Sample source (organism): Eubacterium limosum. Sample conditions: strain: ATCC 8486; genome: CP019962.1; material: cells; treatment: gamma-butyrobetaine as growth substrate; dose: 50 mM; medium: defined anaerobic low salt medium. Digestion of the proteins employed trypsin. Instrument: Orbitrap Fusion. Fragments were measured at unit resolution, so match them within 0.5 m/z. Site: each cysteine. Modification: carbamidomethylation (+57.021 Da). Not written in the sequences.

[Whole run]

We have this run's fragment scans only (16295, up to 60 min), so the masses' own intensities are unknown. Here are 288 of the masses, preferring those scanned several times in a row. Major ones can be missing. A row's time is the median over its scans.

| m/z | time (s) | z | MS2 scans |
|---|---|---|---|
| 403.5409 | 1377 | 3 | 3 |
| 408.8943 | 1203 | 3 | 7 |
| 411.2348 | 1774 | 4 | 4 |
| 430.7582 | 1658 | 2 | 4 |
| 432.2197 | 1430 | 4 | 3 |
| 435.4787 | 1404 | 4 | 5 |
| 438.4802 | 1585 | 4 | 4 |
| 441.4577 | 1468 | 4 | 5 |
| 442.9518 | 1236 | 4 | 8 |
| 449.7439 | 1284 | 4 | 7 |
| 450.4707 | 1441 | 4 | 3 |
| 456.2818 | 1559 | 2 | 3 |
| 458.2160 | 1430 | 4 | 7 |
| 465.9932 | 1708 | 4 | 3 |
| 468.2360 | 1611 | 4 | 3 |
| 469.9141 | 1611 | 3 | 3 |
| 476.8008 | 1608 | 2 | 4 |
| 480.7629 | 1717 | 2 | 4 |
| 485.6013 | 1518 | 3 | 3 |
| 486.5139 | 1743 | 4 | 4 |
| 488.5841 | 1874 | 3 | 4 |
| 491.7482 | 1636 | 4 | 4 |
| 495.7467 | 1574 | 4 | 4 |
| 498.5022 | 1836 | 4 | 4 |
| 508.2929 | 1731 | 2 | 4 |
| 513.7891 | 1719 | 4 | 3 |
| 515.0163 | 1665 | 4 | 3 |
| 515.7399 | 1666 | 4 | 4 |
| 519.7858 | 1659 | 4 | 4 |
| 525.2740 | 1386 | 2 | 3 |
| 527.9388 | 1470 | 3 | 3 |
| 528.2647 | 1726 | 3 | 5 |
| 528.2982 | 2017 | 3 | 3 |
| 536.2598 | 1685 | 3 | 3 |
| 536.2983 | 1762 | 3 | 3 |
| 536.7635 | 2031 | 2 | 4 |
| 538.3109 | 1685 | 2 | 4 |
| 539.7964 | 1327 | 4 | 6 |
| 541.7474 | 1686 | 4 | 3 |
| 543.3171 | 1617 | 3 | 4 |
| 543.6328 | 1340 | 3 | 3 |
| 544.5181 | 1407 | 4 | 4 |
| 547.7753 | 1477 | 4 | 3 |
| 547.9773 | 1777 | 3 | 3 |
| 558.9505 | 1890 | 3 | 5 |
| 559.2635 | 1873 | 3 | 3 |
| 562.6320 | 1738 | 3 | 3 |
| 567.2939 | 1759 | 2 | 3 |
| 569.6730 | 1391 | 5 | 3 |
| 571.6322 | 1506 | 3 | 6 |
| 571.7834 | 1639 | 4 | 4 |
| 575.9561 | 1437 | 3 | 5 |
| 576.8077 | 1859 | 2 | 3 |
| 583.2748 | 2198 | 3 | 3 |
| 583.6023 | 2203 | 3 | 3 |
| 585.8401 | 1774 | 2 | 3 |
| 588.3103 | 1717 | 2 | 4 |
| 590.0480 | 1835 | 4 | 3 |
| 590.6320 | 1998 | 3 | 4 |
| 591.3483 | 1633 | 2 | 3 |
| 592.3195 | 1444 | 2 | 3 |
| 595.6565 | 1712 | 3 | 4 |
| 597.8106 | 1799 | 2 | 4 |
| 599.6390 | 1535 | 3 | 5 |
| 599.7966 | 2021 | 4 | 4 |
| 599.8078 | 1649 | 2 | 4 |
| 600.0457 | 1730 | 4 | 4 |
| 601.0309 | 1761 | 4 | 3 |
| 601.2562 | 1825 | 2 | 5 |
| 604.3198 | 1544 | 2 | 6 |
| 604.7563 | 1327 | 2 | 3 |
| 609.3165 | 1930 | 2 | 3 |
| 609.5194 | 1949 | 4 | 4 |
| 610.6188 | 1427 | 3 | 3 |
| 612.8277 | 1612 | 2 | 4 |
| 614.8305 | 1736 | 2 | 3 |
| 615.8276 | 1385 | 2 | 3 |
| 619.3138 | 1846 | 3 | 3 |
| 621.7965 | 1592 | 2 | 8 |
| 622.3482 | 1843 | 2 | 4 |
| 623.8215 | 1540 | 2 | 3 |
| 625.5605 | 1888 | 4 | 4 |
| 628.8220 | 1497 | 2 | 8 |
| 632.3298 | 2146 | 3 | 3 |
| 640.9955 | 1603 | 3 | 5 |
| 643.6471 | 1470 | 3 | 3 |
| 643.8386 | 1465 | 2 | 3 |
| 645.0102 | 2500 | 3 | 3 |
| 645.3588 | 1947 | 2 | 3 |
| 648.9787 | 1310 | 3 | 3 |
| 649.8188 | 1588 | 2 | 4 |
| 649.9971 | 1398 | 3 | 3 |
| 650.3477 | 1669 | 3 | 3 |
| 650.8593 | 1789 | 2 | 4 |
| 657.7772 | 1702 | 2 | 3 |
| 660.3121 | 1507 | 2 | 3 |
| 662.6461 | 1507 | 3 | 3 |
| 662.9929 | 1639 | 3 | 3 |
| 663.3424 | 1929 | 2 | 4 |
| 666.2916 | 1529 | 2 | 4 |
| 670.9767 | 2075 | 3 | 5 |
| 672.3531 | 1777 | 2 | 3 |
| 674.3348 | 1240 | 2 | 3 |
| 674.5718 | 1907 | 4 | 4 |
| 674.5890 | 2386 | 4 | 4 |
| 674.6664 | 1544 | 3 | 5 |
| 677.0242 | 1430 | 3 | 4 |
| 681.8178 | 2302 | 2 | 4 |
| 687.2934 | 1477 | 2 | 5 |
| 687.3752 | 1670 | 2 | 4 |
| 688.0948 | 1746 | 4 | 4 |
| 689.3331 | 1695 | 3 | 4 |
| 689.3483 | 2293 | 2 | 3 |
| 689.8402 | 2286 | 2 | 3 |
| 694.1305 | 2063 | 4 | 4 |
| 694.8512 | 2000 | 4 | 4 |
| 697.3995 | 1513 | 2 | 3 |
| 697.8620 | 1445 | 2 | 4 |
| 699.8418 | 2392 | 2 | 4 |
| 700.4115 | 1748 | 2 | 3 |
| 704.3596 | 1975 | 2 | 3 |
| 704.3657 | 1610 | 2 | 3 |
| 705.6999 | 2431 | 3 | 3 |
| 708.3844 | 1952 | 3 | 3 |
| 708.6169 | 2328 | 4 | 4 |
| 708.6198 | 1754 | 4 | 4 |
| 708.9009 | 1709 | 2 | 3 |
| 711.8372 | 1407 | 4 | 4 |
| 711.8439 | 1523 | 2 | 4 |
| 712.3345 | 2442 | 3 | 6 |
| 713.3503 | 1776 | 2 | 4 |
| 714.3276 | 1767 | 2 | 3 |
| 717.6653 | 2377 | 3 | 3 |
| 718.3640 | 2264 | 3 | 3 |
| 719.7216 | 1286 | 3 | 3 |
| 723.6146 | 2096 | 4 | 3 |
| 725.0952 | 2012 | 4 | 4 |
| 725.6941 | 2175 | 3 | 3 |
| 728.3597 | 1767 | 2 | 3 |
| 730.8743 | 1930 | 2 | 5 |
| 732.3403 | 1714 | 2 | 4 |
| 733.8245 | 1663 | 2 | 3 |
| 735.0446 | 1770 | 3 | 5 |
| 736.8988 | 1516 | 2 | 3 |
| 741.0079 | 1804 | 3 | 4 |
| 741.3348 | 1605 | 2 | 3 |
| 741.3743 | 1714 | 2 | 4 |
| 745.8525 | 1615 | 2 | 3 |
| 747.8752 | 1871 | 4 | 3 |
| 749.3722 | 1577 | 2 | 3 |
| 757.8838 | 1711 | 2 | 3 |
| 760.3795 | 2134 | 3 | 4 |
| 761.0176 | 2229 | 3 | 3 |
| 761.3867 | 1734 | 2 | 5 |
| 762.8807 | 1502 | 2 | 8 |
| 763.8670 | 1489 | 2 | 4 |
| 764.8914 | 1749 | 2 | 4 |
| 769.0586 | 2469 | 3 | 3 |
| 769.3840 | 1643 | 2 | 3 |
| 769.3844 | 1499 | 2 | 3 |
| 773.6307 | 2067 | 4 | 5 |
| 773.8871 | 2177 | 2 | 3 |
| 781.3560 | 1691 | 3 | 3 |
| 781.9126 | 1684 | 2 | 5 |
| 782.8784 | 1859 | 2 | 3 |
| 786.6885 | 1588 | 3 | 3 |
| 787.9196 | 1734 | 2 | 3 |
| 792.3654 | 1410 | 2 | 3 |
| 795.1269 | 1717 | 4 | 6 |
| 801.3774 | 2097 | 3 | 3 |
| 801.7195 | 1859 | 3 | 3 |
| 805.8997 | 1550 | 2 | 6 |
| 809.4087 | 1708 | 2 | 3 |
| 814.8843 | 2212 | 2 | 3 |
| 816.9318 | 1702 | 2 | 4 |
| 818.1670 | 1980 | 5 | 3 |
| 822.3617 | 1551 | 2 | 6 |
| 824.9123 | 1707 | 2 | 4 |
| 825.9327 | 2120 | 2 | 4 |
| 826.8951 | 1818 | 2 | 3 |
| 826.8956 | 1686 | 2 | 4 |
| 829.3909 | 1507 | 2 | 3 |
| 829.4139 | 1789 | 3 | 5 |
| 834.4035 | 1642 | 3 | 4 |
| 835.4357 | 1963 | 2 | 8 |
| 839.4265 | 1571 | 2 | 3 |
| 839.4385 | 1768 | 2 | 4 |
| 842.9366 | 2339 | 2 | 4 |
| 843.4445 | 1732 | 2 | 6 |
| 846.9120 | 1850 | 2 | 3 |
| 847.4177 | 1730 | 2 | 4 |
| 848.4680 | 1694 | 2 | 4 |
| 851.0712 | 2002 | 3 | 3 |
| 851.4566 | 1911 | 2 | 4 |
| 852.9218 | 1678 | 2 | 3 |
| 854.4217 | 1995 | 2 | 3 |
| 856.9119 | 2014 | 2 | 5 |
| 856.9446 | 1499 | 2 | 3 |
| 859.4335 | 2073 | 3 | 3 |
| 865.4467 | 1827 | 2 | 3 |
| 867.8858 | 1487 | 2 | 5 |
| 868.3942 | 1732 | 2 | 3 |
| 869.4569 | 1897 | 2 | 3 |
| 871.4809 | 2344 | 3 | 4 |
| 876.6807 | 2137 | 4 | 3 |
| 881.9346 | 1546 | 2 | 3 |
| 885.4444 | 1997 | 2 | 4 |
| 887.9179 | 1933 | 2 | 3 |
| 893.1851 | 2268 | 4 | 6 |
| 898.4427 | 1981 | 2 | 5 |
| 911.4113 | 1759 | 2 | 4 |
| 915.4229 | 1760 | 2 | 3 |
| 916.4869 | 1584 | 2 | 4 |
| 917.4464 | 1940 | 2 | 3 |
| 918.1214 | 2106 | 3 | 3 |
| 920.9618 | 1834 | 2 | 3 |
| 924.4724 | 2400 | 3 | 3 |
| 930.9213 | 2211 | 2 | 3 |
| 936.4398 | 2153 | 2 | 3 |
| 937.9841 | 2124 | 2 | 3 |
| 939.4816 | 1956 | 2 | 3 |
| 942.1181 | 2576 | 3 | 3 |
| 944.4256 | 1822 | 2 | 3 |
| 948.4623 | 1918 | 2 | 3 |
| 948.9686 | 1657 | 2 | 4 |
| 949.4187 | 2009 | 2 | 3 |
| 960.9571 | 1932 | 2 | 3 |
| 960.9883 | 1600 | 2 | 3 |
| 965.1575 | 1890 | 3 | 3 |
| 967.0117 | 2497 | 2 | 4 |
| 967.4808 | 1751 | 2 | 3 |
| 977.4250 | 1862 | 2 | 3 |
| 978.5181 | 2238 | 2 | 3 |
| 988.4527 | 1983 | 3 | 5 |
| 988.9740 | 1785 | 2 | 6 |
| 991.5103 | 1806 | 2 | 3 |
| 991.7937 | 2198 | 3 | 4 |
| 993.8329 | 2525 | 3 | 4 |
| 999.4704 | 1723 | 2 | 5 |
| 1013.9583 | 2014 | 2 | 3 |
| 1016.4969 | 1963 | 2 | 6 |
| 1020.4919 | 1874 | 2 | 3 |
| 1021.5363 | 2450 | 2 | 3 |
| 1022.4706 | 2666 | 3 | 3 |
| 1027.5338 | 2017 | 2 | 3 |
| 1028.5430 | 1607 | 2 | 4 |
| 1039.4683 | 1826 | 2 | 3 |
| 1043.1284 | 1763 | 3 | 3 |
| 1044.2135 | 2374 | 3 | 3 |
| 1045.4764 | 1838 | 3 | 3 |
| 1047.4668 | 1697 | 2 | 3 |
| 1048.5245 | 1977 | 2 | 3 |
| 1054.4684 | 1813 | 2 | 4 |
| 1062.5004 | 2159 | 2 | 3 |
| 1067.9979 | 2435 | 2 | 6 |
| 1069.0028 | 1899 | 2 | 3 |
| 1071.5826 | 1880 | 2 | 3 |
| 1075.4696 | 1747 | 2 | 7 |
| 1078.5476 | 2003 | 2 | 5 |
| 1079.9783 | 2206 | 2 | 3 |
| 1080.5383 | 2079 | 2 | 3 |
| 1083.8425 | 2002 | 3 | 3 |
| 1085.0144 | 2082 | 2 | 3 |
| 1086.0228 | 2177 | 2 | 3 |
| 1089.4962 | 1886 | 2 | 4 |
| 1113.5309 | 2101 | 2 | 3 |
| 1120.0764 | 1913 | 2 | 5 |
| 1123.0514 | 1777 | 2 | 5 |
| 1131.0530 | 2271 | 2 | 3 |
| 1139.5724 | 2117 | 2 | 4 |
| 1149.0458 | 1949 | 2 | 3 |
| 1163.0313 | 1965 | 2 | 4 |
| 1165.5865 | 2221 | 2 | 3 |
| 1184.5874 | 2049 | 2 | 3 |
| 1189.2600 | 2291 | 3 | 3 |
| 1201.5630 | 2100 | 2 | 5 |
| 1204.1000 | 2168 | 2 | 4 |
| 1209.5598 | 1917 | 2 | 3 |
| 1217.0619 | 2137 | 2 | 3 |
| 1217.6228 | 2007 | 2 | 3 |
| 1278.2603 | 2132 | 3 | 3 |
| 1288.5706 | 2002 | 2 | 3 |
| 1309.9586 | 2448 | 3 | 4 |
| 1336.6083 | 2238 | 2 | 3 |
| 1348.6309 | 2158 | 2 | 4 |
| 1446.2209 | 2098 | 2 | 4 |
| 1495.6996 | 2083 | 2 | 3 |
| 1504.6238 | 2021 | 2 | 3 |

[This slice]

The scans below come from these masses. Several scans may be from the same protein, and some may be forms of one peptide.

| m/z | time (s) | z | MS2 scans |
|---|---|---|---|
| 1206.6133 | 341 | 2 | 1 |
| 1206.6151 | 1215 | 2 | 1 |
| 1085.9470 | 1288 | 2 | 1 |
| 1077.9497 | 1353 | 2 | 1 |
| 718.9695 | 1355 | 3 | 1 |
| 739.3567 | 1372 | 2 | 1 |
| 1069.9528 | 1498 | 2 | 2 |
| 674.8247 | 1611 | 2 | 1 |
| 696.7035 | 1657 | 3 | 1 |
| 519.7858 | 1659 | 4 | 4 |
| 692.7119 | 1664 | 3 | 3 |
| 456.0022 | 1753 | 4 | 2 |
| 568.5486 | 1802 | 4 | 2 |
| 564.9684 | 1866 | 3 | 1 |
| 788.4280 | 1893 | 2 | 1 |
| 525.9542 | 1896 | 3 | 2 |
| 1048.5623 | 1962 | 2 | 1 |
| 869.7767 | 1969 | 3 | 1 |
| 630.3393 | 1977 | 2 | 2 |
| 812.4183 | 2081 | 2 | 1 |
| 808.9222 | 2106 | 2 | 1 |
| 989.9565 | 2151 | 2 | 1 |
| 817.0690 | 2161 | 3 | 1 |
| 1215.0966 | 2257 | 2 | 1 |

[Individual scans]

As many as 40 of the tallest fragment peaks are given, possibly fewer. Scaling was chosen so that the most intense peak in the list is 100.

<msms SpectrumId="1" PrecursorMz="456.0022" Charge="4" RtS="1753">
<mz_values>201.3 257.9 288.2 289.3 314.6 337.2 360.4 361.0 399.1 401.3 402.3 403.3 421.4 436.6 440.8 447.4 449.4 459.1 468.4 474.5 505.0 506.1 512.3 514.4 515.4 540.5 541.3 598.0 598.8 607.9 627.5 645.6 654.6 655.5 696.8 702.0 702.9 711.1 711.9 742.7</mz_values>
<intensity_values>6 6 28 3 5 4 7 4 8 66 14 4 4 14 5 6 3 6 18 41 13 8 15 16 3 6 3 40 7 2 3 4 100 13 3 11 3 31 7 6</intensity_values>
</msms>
Candidate: KHEDEIQQADLLLIR (99%)
Source protein: Cyclase (B2M23_15060, A0AAC9W3K7)
What each peak is:
y(2): 288.2
y(3): 401.3
y(4): 514.4
y(5): 627.5
b(7) 2+: 440.8
b(8) 2+: 505.0
b(10) 2+: 598.0
b(11) 2+: 654.6
b(11) 3+: 436.6
b(12) 2+: 711.1
b(12) 3+: 474.5
b(13) 3+: 512.3
b(12)-H2O 2+: 702.0
y(3) isotope: 402.3
y(4) isotope: 515.4

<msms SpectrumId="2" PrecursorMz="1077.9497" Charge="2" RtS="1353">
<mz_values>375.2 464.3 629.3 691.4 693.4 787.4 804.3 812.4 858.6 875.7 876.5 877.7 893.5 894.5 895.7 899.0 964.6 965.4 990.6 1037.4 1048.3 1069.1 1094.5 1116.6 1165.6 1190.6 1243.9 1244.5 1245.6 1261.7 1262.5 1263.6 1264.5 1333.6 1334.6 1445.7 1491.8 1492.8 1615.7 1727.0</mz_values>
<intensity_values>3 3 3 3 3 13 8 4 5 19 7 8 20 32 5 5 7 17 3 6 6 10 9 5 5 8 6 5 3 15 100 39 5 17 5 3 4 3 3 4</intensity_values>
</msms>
Candidate: QVMASM[Oxidation]SAAPAEAPSCACGDK (55%) / QVM[Oxidation]ASMSAAPAEAPSCACGDK (45%)
Source protein: Diol dehydratase small subunit (pduE, A0AAC9QT38)
What each peak is for the first candidate:
y(8): 894.5
y(9): 965.4
y(10): 1094.5
y(11): 1165.6
y(12): 1262.5
y(13): 1333.6
y(15): 1491.8
y(18) 2+: 899.0
y(19) 2+: 964.6
b(9): 893.5
b(10): 990.6
b(12): 1190.6
b(13): 1261.7
b(15): 1445.7
y(6)-NH3: 693.4
b(8)-H2O: 804.3
b(9)-H2O: 875.7
prec-H2O 2+: 1069.1
y(12) isotope: 1263.6
y(13) isotope: 1334.6
y(15) isotope: 1492.8

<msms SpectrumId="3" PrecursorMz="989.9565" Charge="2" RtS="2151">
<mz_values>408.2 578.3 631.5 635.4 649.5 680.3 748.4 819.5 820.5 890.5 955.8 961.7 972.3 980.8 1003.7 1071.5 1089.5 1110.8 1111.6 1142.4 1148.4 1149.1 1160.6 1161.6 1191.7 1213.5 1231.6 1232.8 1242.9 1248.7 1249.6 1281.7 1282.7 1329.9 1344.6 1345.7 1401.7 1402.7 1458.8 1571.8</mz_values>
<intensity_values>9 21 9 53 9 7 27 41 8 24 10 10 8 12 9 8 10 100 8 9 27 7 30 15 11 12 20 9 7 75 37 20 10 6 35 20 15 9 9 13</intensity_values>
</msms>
Candidate: EFEEYYDLAALGGLCTK (99%)
Source protein: Dihydroorotate dehydrogenase (pyrD, A0AAC9QSY9)
What each peak is:
y(3): 408.2
y(5): 578.3
y(6): 635.4
y(7): 748.4
y(8): 819.5
y(9): 890.5
y(10): 1003.7
y(12): 1281.7
b(8): 1089.5
b(9): 1160.6
b(10): 1231.6
b(11): 1344.6
b(12): 1401.7
b(13): 1458.8
b(14): 1571.8
b(5)-H2O: 680.3
b(8)-H2O: 1071.5
b(9)-H2O: 1142.4
b(10)-H2O: 1213.5
prec-H2O 2+: 980.8
y(8) isotope: 820.5
b(9) isotope: 1161.6
y(12) isotope: 1282.7
b(11) isotope: 1345.7
b(12) isotope: 1402.7

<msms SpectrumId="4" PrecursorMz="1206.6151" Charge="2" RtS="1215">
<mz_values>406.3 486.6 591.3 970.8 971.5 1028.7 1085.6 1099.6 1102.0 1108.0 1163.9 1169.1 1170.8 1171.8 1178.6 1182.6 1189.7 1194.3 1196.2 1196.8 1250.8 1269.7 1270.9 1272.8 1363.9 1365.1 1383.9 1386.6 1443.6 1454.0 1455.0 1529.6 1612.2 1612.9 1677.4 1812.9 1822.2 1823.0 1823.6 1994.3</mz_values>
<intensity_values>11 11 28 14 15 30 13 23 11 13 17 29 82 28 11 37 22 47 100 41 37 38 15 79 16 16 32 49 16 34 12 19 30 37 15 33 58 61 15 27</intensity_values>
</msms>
Candidate: NQYNAPISAALVAEAAEVYYVR (90%)
Source protein: Diol dehydratase small subunit (pduE, A0AAC9QT38)
What each peak is:
y(8): 970.8
y(9): 1099.6
y(10): 1170.8
y(11): 1269.7
y(13): 1454.0
y(15): 1612.2
y(17): 1822.2
y(20) 2+: 1085.6
b(3): 406.3
b(5): 591.3
b(18): 1812.9
y(10) isotope: 1171.8
y(13) isotope: 1455.0
y(17) isotope: 1823.0

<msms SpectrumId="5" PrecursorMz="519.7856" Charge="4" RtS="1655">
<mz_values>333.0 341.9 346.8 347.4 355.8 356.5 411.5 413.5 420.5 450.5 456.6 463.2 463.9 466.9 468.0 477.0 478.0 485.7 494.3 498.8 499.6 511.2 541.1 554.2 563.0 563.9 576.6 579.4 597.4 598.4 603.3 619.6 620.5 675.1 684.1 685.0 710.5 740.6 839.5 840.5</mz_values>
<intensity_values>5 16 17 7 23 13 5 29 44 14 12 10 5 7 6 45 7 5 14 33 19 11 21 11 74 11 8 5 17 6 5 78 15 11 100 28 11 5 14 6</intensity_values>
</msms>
Candidate: IRPETLELQAQVAESVHR (90%)
Source protein: Diol dehydratase small subunit (pduE, A0AAC9QT38)
What each peak is:
y(9) 2+: 498.8
y(9) 3+: 333.0
y(10) 2+: 563.0
y(11) 2+: 619.6
y(11) 3+: 413.5
y(12) 2+: 684.1
y(12) 3+: 456.6
y(13) 2+: 740.6
y(13) 3+: 494.3
y(16) 3+: 603.3
b(5): 597.4
b(6): 710.5
b(6) 2+: 355.8
b(7): 839.5
b(7) 2+: 420.5
b(8) 2+: 477.0
b(9) 2+: 541.1
b(10) 2+: 576.6
b(5)-H2O: 579.4
b(5) isotope: 598.4
b(7) isotope: 840.5

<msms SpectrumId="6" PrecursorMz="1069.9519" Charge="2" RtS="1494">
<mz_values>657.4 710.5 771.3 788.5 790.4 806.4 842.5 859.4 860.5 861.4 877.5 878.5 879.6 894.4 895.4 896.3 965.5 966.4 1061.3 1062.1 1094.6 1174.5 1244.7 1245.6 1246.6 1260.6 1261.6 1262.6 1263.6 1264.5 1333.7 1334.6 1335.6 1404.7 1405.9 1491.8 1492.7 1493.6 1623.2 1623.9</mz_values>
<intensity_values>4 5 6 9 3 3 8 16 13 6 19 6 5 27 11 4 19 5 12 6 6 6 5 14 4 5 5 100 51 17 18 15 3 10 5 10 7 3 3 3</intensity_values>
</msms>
Candidate: QVMASMSAAPAEAPSCACGDK (90%)
Source protein: Diol dehydratase small subunit (pduE, A0AAC9QT38)
What each peak is:
y(6): 710.5
y(8): 894.4
y(9): 965.5
y(10): 1094.6
y(12): 1262.6
y(13): 1333.7
y(14): 1404.7
y(15): 1491.8
b(8): 806.4
b(9): 877.5
b(12): 1174.5
b(13): 1245.6
y(12)-H2O: 1244.7
b(8)-H2O: 788.5
b(9)-H2O: 859.4
prec-H2O 2+: 1061.3
b(9) isotope: 878.5
y(8) isotope: 895.4
y(9) isotope: 966.4
b(13) isotope: 1246.6
y(12) isotope: 1263.6
y(13) isotope: 1334.6
y(14) isotope: 1405.9
y(15) isotope: 1492.7

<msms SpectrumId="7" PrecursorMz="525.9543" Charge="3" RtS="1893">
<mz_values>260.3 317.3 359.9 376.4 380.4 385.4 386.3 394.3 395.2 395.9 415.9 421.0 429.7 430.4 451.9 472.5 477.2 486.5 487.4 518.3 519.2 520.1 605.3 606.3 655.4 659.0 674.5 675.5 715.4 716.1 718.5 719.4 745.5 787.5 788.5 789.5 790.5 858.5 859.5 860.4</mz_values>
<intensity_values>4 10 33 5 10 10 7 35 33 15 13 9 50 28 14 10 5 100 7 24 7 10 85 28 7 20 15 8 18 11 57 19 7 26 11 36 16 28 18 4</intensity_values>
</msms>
Candidate: STKDELLAISEELK (99%)
Source protein: Diol dehydratase small subunit (pduE, A0AAC9QT38)
What each peak is:
y(2): 260.3
y(4): 518.3
y(5): 605.3
y(6): 718.5
y(6) 2+: 359.9
y(7): 789.5
y(8) 2+: 451.9
b(3): 317.3
b(6): 674.5
b(7): 787.5
b(7) 2+: 394.3
b(8): 858.5
b(8) 2+: 429.7
b(9) 2+: 486.5
b(12) 2+: 659.0
b(13) 2+: 715.4
b(7)-H2O 2+: 385.4
b(8)-H2O 2+: 421.0
b(9)-H2O 2+: 477.2
prec-H2O 3+: 520.1
y(4) isotope: 519.2
y(5) isotope: 606.3
b(6) isotope: 675.5
y(6) isotope: 719.4
b(7) isotope: 788.5
y(7) isotope: 790.5
b(8) isotope: 859.5

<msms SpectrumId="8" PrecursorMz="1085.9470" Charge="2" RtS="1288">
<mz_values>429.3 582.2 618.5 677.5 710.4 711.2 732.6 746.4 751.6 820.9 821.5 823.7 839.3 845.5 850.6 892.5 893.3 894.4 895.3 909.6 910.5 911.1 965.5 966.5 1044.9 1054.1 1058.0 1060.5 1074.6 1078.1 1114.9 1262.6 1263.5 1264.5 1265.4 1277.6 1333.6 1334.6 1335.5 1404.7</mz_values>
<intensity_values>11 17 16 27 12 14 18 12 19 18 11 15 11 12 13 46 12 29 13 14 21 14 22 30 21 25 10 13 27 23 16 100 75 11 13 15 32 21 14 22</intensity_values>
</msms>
Against scan 6, the neutral mass is about 31.99 Da heavier. The peaks in common include that scan's y(6), y(8), y(9), y(12), y(13) and y(14). Shifted by that mass: that scan's b(13) to 1277.6.
Candidate: QVM[Oxidation]ASM[Oxidation]SAAPAEAPSCACGDK (90%)
Source protein: Diol dehydratase small subunit (pduE, A0AAC9QT38)
What each peak is:
y(6): 710.4
y(8): 894.4
y(9): 965.5
y(12): 1262.6
y(13): 1333.6
y(14): 1404.7
y(15) 2+: 746.4
b(13): 1277.6
b(4)-NH3: 429.3
b(8)-NH3: 821.5
b(9)-NH3: 892.5
b(11)-NH3: 1060.5
y(8) isotope: 895.3
y(12) isotope: 1263.5
y(13) isotope: 1334.6

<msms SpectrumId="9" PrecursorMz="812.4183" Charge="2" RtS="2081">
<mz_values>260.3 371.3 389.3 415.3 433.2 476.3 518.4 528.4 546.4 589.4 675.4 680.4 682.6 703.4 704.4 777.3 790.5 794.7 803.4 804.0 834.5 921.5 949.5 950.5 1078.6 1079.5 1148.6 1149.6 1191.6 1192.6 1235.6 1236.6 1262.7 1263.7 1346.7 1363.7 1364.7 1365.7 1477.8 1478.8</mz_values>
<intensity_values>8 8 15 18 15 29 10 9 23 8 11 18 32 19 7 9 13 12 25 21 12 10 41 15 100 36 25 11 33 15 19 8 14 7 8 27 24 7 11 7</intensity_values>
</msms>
Candidate: FITAIEDMNLSELK (99%)
Source protein: Cyclase (B2M23_15060, A0AAC9W3K7)
What each peak is:
y(2): 260.3
y(3): 389.3
y(4): 476.3
y(5): 589.4
y(6): 703.4
y(7): 834.5
y(8): 949.5
y(9): 1078.6
y(10): 1191.6
y(11): 1262.7
y(12): 1363.7
y(12) 2+: 682.6
b(4): 433.2
b(5): 546.4
b(6): 675.4
b(7): 790.5
b(8): 921.5
b(10): 1148.6
b(11): 1235.6
b(13): 1477.8
y(3)-H2O: 371.3
b(4)-H2O: 415.3
b(5)-H2O: 528.4
a(5): 518.4
prec-H2O 2+: 803.4
y(6) isotope: 704.4
y(8) isotope: 950.5
y(9) isotope: 1079.5
b(10) isotope: 1149.6
y(10) isotope: 1192.6
b(11) isotope: 1236.6
y(11) isotope: 1263.7
b(13) isotope: 1478.8

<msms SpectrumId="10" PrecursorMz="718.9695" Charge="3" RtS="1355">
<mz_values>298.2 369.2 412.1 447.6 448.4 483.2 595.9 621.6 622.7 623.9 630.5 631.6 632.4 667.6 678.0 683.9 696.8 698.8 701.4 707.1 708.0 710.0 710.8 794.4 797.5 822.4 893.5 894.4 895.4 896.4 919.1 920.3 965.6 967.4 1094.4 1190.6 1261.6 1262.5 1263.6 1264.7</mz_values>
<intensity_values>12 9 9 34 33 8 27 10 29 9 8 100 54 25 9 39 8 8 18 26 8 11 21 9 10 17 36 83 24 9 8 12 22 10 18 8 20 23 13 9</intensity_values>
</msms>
Compared with scan 8, this peptide measures about 15.99 Da lighter. Recurring here: that scan's y(8), y(9) and y(12). Shifted by that mass: scan 8's b(13) to 1261.6.
Candidate: QVMASM[Oxidation]SAAPAEAPSCACGDK (55%) / QVM[Oxidation]ASMSAAPAEAPSCACGDK (35%)
Source protein: Diol dehydratase small subunit (pduE, A0AAC9QT38)
What each peak is for the first candidate:
y(7): 797.5
y(8): 894.4
y(9): 965.6
y(9) 2+: 483.2
y(10): 1094.4
y(12): 1262.5
y(13) 2+: 667.6
b(8): 822.4
b(9): 893.5
b(12): 1190.6
b(12) 2+: 595.9
b(13): 1261.6
b(18) 2+: 919.1
y(8) 2+ or b(9) 2+: 447.6
b(13) 2+ or y(12) 2+: 631.6
a(8) or b(16)-H2O 2+: 794.4
y(8) isotope: 895.4
y(12) isotope: 1263.6

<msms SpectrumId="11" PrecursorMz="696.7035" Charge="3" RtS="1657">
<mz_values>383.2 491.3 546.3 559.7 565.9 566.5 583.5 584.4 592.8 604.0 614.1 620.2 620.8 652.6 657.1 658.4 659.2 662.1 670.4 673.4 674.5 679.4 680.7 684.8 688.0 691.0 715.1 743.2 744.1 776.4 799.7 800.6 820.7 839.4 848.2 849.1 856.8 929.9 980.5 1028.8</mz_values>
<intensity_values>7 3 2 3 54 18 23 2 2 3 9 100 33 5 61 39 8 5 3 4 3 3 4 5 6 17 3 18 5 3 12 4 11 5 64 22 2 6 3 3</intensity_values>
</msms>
Candidate: DDYPIGDKRPELIISATGK (90%)
Source protein: Diol dehydratase small subunit (pduE, A0AAC9QT38)
What each peak is:
y(10): 1028.8
y(11) 2+: 592.8
y(12) 2+: 657.1
y(14) 2+: 743.2
y(15) 2+: 799.7
y(16) 2+: 848.2
y(16) 3+: 565.9
y(17) 3+: 620.2
y(18) 3+: 658.4
b(4): 491.3
b(7): 776.4
y(17)-H2O 3+: 614.1
prec-H2O 3+: 691.0

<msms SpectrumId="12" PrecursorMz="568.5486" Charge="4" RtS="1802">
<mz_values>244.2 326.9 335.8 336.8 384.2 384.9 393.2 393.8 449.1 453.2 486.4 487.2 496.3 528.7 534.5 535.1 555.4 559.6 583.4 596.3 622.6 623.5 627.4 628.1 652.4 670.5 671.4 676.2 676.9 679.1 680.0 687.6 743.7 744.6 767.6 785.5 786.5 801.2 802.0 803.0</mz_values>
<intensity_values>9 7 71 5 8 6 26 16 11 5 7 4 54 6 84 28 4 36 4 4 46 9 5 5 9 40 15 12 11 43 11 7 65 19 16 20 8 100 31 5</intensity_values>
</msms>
Candidate: unassigned

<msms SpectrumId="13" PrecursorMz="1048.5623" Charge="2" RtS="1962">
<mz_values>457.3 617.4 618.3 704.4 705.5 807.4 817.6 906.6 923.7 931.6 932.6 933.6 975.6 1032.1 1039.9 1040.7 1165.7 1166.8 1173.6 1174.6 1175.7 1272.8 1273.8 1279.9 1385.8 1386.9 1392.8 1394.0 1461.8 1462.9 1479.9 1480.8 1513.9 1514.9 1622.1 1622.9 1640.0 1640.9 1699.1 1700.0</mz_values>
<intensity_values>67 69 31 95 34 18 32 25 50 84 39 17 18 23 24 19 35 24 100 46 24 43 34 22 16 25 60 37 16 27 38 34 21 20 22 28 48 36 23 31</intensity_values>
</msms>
Candidate: VNAINAQLVELNISCPNVK (99%)
Source protein: Dihydroorotate dehydrogenase (pyrD, A0AAC9QSY9)
What each peak is:
y(4): 457.3
y(5): 617.4
y(6): 704.4
y(7): 817.6
y(8): 931.6
y(10): 1173.6
y(11): 1272.8
y(12): 1385.8
y(13): 1513.9
y(15): 1699.1
b(9): 923.7
b(11): 1165.7
b(12): 1279.9
b(13): 1392.8
b(14): 1479.9
b(15): 1640.0
b(8)-NH3: 807.4
b(14)-H2O: 1461.8
b(14)-NH3: 1462.9
b(15)-H2O: 1622.1
b(15)-NH3: 1622.9
b(9)-NH3 or y(16) 2+: 906.6
prec-H2O 2+: 1039.9
y(5) isotope: 618.3
y(6) isotope: 705.5
y(8) isotope: 932.6
b(11) isotope: 1166.8
y(10) isotope: 1174.6
y(11) isotope: 1273.8
b(13) isotope: 1394.0
b(14) isotope: 1480.8
y(13) isotope: 1514.9
b(15) isotope: 1640.9

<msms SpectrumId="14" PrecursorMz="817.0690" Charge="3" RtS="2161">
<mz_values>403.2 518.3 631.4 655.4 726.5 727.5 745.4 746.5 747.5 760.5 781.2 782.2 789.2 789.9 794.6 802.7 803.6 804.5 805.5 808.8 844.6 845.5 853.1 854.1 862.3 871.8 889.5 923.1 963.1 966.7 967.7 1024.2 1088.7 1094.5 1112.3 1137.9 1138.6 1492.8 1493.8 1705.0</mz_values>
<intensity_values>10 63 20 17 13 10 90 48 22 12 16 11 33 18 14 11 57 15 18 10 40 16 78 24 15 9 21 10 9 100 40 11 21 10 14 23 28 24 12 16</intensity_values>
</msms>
Candidate: IIEGLEAYCQAEDLVNIDEVR (99%)
Source protein: Dihydroorotate dehydrogenase (pyrD, A0AAC9QSY9)
What each peak is:
y(3): 403.2
y(4): 518.3
y(5): 631.4
y(6): 745.4
y(7): 844.6
y(13) 2+: 781.2
y(14) 2+: 862.3
y(19) 2+: 1112.3
b(6): 655.4
b(7): 726.5
b(13): 1492.8
b(14) 2+: 803.6
b(15): 1705.0
b(15) 2+: 853.1
b(17) 2+: 966.7
b(18) 2+: 1024.2
b(19) 2+: 1088.7
b(20) 2+: 1137.9
b(14)-H2O 2+: 794.6
y(6) isotope: 746.5
y(7) isotope: 845.5
b(13) isotope: 1493.8

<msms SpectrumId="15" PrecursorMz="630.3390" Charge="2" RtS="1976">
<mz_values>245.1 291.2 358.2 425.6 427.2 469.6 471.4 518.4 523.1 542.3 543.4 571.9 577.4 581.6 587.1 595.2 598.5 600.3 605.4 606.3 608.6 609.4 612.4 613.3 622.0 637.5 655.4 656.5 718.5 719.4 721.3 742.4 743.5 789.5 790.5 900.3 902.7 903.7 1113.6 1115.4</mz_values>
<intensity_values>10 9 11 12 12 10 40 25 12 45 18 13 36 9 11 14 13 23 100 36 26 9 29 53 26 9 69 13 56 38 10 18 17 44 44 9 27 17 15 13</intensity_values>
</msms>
Against scan 7, the neutral mass is about 316.18 Da lighter. The peaks in common include scan 7's y(4), y(5), y(6) and y(7). Moved by the same mass: that scan's b(6) to 358.2 (b(3) here), b(7) to 471.4 (b(4) here), b(8) to 542.3 (b(5) here).
Candidate: DELLAISEELK (99%)
Source protein: Diol dehydratase small subunit (pduE, A0AAC9QT38)
What each peak is:
y(4): 518.4
y(5): 605.4
y(6): 718.5
y(7): 789.5
y(8): 902.7
b(2): 245.1
b(3): 358.2
b(4): 471.4
b(5): 542.3
b(6): 655.4
b(7): 742.4
b(10): 1113.6
b(6)-H2O: 637.5
b(5) isotope: 543.4
y(5) isotope: 606.3
b(6) isotope: 656.5
y(8) isotope: 903.7

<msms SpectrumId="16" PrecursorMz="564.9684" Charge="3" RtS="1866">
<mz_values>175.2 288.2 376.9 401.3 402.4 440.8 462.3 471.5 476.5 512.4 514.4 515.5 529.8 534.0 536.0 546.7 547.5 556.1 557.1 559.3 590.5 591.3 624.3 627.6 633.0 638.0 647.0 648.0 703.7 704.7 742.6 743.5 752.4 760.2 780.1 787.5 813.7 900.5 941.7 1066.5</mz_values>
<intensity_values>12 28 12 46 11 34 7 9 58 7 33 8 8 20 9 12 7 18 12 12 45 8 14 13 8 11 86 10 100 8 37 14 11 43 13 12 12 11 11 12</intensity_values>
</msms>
Against scan 1, the neutral mass is about 128.10 Da lighter. The peaks in common include that scan's y(2), y(3), y(4) and y(5). Shifted by that mass, divided by the ion's charge: scan 1's b(7) 2+ to 376.9 (b(6) 2+ here), b(8) 2+ to 440.8 (b(7) 2+ here), b(10) 2+ to 534.0 (b(9) 2+ here), b(11) 2+ to 590.5 (b(10) 2+ here), b(12) 2+ to 647.0 (b(11) 2+ here).
Candidate: HEDEIQQADLLLIR (99%)
Source protein: Cyclase (B2M23_15060, A0AAC9W3K7)
What each peak is:
y(1): 175.2
y(2): 288.2
y(3): 401.3
y(4): 514.4
y(5): 627.6
y(6): 742.6
y(7): 813.7
y(8): 941.7
y(8) 2+: 471.5
b(5): 624.3
b(6): 752.4
b(6) 2+: 376.9
b(7) 2+: 440.8
b(8) 2+: 476.5
b(9): 1066.5
b(9) 2+: 534.0
b(10) 2+: 590.5
b(11) 2+: 647.0
b(12) 2+: 703.7
b(13) 2+: 760.2
y(8)-H2O 2+: 462.3
b(11)-H2O 2+: 638.0
prec-H2O 3+: 559.3
y(3) isotope: 402.4
y(4) isotope: 515.5
y(6) isotope: 743.5

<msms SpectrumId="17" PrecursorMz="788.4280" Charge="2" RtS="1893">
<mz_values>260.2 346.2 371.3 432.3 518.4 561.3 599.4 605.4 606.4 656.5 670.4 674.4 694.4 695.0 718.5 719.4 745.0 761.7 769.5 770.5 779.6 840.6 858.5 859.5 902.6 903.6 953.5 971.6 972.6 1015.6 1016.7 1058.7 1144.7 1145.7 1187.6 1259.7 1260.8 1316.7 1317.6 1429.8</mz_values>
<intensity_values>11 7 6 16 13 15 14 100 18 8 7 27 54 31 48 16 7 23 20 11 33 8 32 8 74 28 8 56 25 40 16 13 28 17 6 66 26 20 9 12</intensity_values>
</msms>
The same neutral mass as scan 7, at another charge and at about the same time. The peaks in common include scan 7's b(6), b(8), y(2), y(4), y(5) and y(6).
Candidate: STKDELLAISEELK (99%)
Source protein: Diol dehydratase small subunit (pduE, A0AAC9QT38)
What each peak is:
y(2): 260.2
y(4): 518.4
y(5): 605.4
y(6): 718.5
y(8): 902.6
y(9): 1015.6
y(10): 1144.7
y(11): 1259.7
y(12) 2+: 694.4
y(13) 2+: 745.0
b(4): 432.3
b(5): 561.3
b(6): 674.4
b(8): 858.5
b(9): 971.6
b(10): 1058.7
b(11): 1187.6
b(12): 1316.7
b(13): 1429.8
y(3)-H2O: 371.3
b(6)-H2O: 656.5
b(7)-H2O: 769.5
b(8)-H2O: 840.6
b(9)-H2O: 953.5
prec-H2O 2+: 779.6
y(5) isotope: 606.4
y(6) isotope: 719.4
b(7)-H2O isotope: 770.5
b(8) isotope: 859.5
y(8) isotope: 903.6
b(9) isotope: 972.6
y(9) isotope: 1016.7
y(10) isotope: 1145.7
y(11) isotope: 1260.8
b(12) isotope: 1317.6

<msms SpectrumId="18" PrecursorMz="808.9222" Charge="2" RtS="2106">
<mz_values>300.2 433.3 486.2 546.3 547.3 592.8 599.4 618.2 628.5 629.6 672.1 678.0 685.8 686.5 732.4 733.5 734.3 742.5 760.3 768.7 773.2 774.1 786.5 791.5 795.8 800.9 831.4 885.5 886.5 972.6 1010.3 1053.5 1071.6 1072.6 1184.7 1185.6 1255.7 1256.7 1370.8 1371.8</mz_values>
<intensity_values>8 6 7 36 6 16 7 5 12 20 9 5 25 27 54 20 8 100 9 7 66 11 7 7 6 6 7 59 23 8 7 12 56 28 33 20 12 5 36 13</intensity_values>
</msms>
Candidate: IVGVDSSQVSVIADLD (90%)
Source protein: Cyclase (B2M23_15060, A0AAC9W3K7)
What each peak is:
y(4): 433.3
y(5): 546.3
y(7): 732.4
y(8): 831.4
b(8): 786.5
b(9): 885.5
b(10): 972.6
b(11): 1071.6
b(12): 1184.7
b(13): 1255.7
b(14): 1370.8
b(11)-H2O: 1053.5
y(5) isotope: 547.3
y(7) isotope: 733.5
b(9) isotope: 886.5
b(11) isotope: 1072.6
b(12) isotope: 1185.6
b(13) isotope: 1256.7
b(14) isotope: 1371.8

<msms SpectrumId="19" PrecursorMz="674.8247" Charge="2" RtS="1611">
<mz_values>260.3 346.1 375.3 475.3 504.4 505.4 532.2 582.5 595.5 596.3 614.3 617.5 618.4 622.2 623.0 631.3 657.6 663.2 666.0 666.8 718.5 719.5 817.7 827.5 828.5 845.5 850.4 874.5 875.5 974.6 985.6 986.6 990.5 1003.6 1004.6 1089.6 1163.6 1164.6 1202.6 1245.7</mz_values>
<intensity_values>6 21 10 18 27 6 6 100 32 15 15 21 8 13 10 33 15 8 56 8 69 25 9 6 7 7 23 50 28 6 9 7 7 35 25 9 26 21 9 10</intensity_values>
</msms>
Candidate: NACEGVTIEDLK (99%)
Source protein: Cyclase (B2M23_15060, A0AAC9W3K7)
What each peak is:
y(2): 260.3
y(3): 375.3
y(4): 504.4
y(5): 617.5
y(6): 718.5
y(7): 817.7
y(8): 874.5
y(9): 1003.6
y(10): 1163.6
y(10) 2+: 582.5
b(3): 346.1
b(4): 475.3
b(5): 532.2
b(6): 631.3
b(8): 845.5
b(9): 974.6
b(10): 1089.6
b(11): 1202.6
y(9)-H2O: 985.6
b(6)-NH3: 614.3
b(8)-H2O: 827.5
b(8)-NH3: 828.5
prec-H2O 2+: 666.0
y(4) isotope: 505.4
y(5) isotope: 618.4
y(6) isotope: 719.5
y(8) isotope: 875.5
y(9) isotope: 1004.6
y(10) isotope: 1164.6

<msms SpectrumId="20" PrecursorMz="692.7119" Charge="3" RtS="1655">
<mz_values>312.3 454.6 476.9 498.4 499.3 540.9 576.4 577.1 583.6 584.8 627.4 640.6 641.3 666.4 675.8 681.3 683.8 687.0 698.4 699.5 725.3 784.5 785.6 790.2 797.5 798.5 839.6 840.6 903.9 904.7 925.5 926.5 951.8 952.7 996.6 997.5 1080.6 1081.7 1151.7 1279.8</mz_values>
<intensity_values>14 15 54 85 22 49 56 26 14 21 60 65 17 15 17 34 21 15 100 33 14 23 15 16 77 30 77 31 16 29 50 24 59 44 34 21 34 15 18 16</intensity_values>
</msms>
The same neutral mass as scan 5, at another charge and at about the same time. Recurring here: scan 5's b(7), b(8) 2+, b(9) 2+, b(10) 2+ and y(12) 2+.
Candidate: IRPETLELQAQVAESVHR (99%)
Source protein: Diol dehydratase small subunit (pduE, A0AAC9QT38)
What each peak is:
y(2): 312.3
y(4): 498.4
y(5): 627.4
y(6): 698.4
y(7): 797.5
y(8): 925.5
y(9): 996.6
y(12) 2+: 683.8
y(16) 2+: 903.9
b(7): 839.6
b(8) 2+: 476.9
b(9): 1080.6
b(9) 2+: 540.9
b(10): 1151.7
b(10) 2+: 576.4
b(11): 1279.8
b(11) 2+: 640.6
b(13) 2+: 725.3
b(14) 2+: 790.2
b(17) 2+: 951.8
prec-H2O 3+: 687.0
y(4) isotope: 499.3
y(6) isotope: 699.5
y(7) isotope: 798.5
b(7) isotope: 840.6
y(8) isotope: 926.5
y(9) isotope: 997.5
b(9) isotope: 1081.7

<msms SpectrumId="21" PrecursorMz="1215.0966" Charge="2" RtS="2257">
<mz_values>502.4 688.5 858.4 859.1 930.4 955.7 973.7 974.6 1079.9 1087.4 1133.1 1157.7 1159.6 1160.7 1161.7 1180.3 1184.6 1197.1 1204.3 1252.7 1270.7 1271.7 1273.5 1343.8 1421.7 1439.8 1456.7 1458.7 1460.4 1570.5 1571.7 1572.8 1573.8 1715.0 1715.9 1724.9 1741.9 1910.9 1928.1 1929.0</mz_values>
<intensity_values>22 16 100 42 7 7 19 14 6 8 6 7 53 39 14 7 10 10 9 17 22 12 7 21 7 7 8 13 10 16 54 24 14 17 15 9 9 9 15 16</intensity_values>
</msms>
Candidate: no reliable match

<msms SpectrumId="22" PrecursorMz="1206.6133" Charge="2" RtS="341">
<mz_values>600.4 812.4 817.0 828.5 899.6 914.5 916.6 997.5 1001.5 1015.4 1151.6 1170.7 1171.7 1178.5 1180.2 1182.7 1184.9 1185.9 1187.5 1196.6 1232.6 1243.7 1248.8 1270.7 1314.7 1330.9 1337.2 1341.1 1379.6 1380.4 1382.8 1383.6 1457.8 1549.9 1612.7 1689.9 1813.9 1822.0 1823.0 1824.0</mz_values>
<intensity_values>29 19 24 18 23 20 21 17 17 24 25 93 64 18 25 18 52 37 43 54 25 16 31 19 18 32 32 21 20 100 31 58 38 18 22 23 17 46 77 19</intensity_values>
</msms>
Candidate: NQYNAPISAALVAEAAEVYYVR (90%)
Source protein: Diol dehydratase small subunit (pduE, A0AAC9QT38)
What each peak is:
y(4): 600.4
y(6): 828.5
y(7): 899.6
y(10): 1170.7
y(12): 1382.8
y(17): 1822.0
y(10) isotope: 1171.7

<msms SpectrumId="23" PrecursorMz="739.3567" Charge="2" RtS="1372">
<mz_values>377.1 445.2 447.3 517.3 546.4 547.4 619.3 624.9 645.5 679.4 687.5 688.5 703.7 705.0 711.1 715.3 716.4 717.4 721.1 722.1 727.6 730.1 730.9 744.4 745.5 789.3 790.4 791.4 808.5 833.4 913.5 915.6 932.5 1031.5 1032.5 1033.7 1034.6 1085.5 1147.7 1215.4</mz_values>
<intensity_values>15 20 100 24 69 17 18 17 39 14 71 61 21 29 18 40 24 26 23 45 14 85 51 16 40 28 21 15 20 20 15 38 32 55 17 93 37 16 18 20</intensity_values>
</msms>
Candidate: ASGDNPQYVVSQGR (99%)
Source protein: Ribose ABC transporter permease protein (ELLFYP34_03108, A0A6N3DE50)
What each peak is:
y(4): 447.3
y(5): 546.4
y(6): 645.5
y(7): 808.5
y(9): 1033.7
y(9) 2+: 517.3
y(10): 1147.7
b(5): 445.2
b(8): 833.4
b(9): 932.5
b(10): 1031.5
y(5) isotope: 547.4
b(10) isotope: 1032.5
y(9) isotope: 1034.6

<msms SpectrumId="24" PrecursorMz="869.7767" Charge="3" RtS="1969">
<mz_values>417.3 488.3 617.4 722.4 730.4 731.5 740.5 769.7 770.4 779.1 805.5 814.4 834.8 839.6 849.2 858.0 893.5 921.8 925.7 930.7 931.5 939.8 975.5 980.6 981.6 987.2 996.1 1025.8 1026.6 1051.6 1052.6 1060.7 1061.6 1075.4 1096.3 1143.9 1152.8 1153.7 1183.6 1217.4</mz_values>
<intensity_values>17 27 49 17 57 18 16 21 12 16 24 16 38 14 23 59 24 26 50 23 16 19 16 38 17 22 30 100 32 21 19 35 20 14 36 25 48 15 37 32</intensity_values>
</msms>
Candidate: EIDTVTVVNVGGKDEASYLEAIER (99%)
Source protein: Dihydroorotate dehydrogenase (pyrD, A0AAC9QSY9)
What each peak is:
y(3): 417.3
y(4): 488.3
y(5): 617.4
y(6): 730.4
y(7): 893.5
y(8): 980.6
y(9): 1051.6
y(14) 2+: 769.7
y(17) 2+: 925.7
y(18) 2+: 975.5
y(19) 2+: 1025.8
y(20) 2+: 1075.4
y(22) 2+: 1183.6
b(15) 2+: 779.1
b(16) 2+: 814.4
b(17) 2+: 858.0
b(18) 2+: 939.8
b(19) 2+: 996.1
b(20) 2+: 1060.7
b(21) 2+: 1096.3
b(22) 2+: 1152.8
b(23) 2+: 1217.4
b(16)-H2O 2+: 805.5
b(17)-H2O 2+: 849.2
b(18)-H2O 2+: 930.7
b(19)-H2O 2+: 987.2
y(6) isotope: 731.5
y(8) isotope: 981.6

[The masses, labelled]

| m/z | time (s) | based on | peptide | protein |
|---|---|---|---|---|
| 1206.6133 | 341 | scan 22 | NQYNAPISAALVAEAAEVYYVR | pduE |
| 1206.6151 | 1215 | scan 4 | NQYNAPISAALVAEAAEVYYVR | pduE |
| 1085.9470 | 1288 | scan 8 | QVM[Oxidation]ASM[Oxidation]SAAPAEAPSCACGDK | pduE |
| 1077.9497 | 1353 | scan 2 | QVMASM[Oxidation]SAAPAEAPSCACGDK (site uncertain) | pduE |
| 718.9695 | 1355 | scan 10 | QVMASM[Oxidation]SAAPAEAPSCACGDK (site uncertain) | pduE |
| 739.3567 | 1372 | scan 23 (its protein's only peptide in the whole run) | ASGDNPQYVVSQGR | Ribose ABC transporter permease protein (A0A6N3DE50) (rests on one peptide) |
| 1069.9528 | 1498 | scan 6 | QVMASMSAAPAEAPSCACGDK | pduE |
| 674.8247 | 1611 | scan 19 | NACEGVTIEDLK | Cyclase (A0AAC9W3K7) |
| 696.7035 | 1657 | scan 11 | DDYPIGDKRPELIISATGK | pduE |
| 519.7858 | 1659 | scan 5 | IRPETLELQAQVAESVHR | pduE |
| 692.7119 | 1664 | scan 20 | IRPETLELQAQVAESVHR | pduE |
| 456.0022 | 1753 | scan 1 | KHEDEIQQADLLLIR | Cyclase (A0AAC9W3K7) |
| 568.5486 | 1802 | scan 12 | unlabelled | - |
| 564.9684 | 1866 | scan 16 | HEDEIQQADLLLIR | Cyclase (A0AAC9W3K7) |
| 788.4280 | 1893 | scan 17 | STKDELLAISEELK | pduE |
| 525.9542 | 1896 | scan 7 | STKDELLAISEELK | pduE |
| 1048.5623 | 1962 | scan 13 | VNAINAQLVELNISCPNVK | pyrD |
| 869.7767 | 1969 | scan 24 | EIDTVTVVNVGGKDEASYLEAIER | pyrD |
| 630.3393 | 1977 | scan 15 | DELLAISEELK | pduE |
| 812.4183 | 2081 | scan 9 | FITAIEDMNLSELK | Cyclase (A0AAC9W3K7) |
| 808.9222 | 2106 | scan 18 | IVGVDSSQVSVIADLD | Cyclase (A0AAC9W3K7) |
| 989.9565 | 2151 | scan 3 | EFEEYYDLAALGGLCTK | pyrD |
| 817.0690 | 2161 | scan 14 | IIEGLEAYCQAEDLVNIDEVR | pyrD |
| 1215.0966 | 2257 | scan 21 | unlabelled | - |

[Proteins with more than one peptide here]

- Scans 1, 9, 16, 18 and 19: 5 peptides of Cyclase (B2M23_15060, A0AAC9W3K7). These scans cover residues 85-111, 180-193 and 206-221 of its 221 residues.
- Scans 2, 4, 5, 6, 7, 8, 10, 11, 15, 17, 20 and 22: 6 peptides of Diol dehydratase small subunit (pduE, A0AAC9QT38). These scans cover residues 13-33, 37-55, 77-94 and 127-162 of its 169 residues.
- Scans 3, 13, 14 and 24: 4 peptides of Dihydroorotate dehydrogenase (pyrD, A0AAC9QSY9). These scans cover residues 30-46, 92-134 and 278-298 of its 302 residues.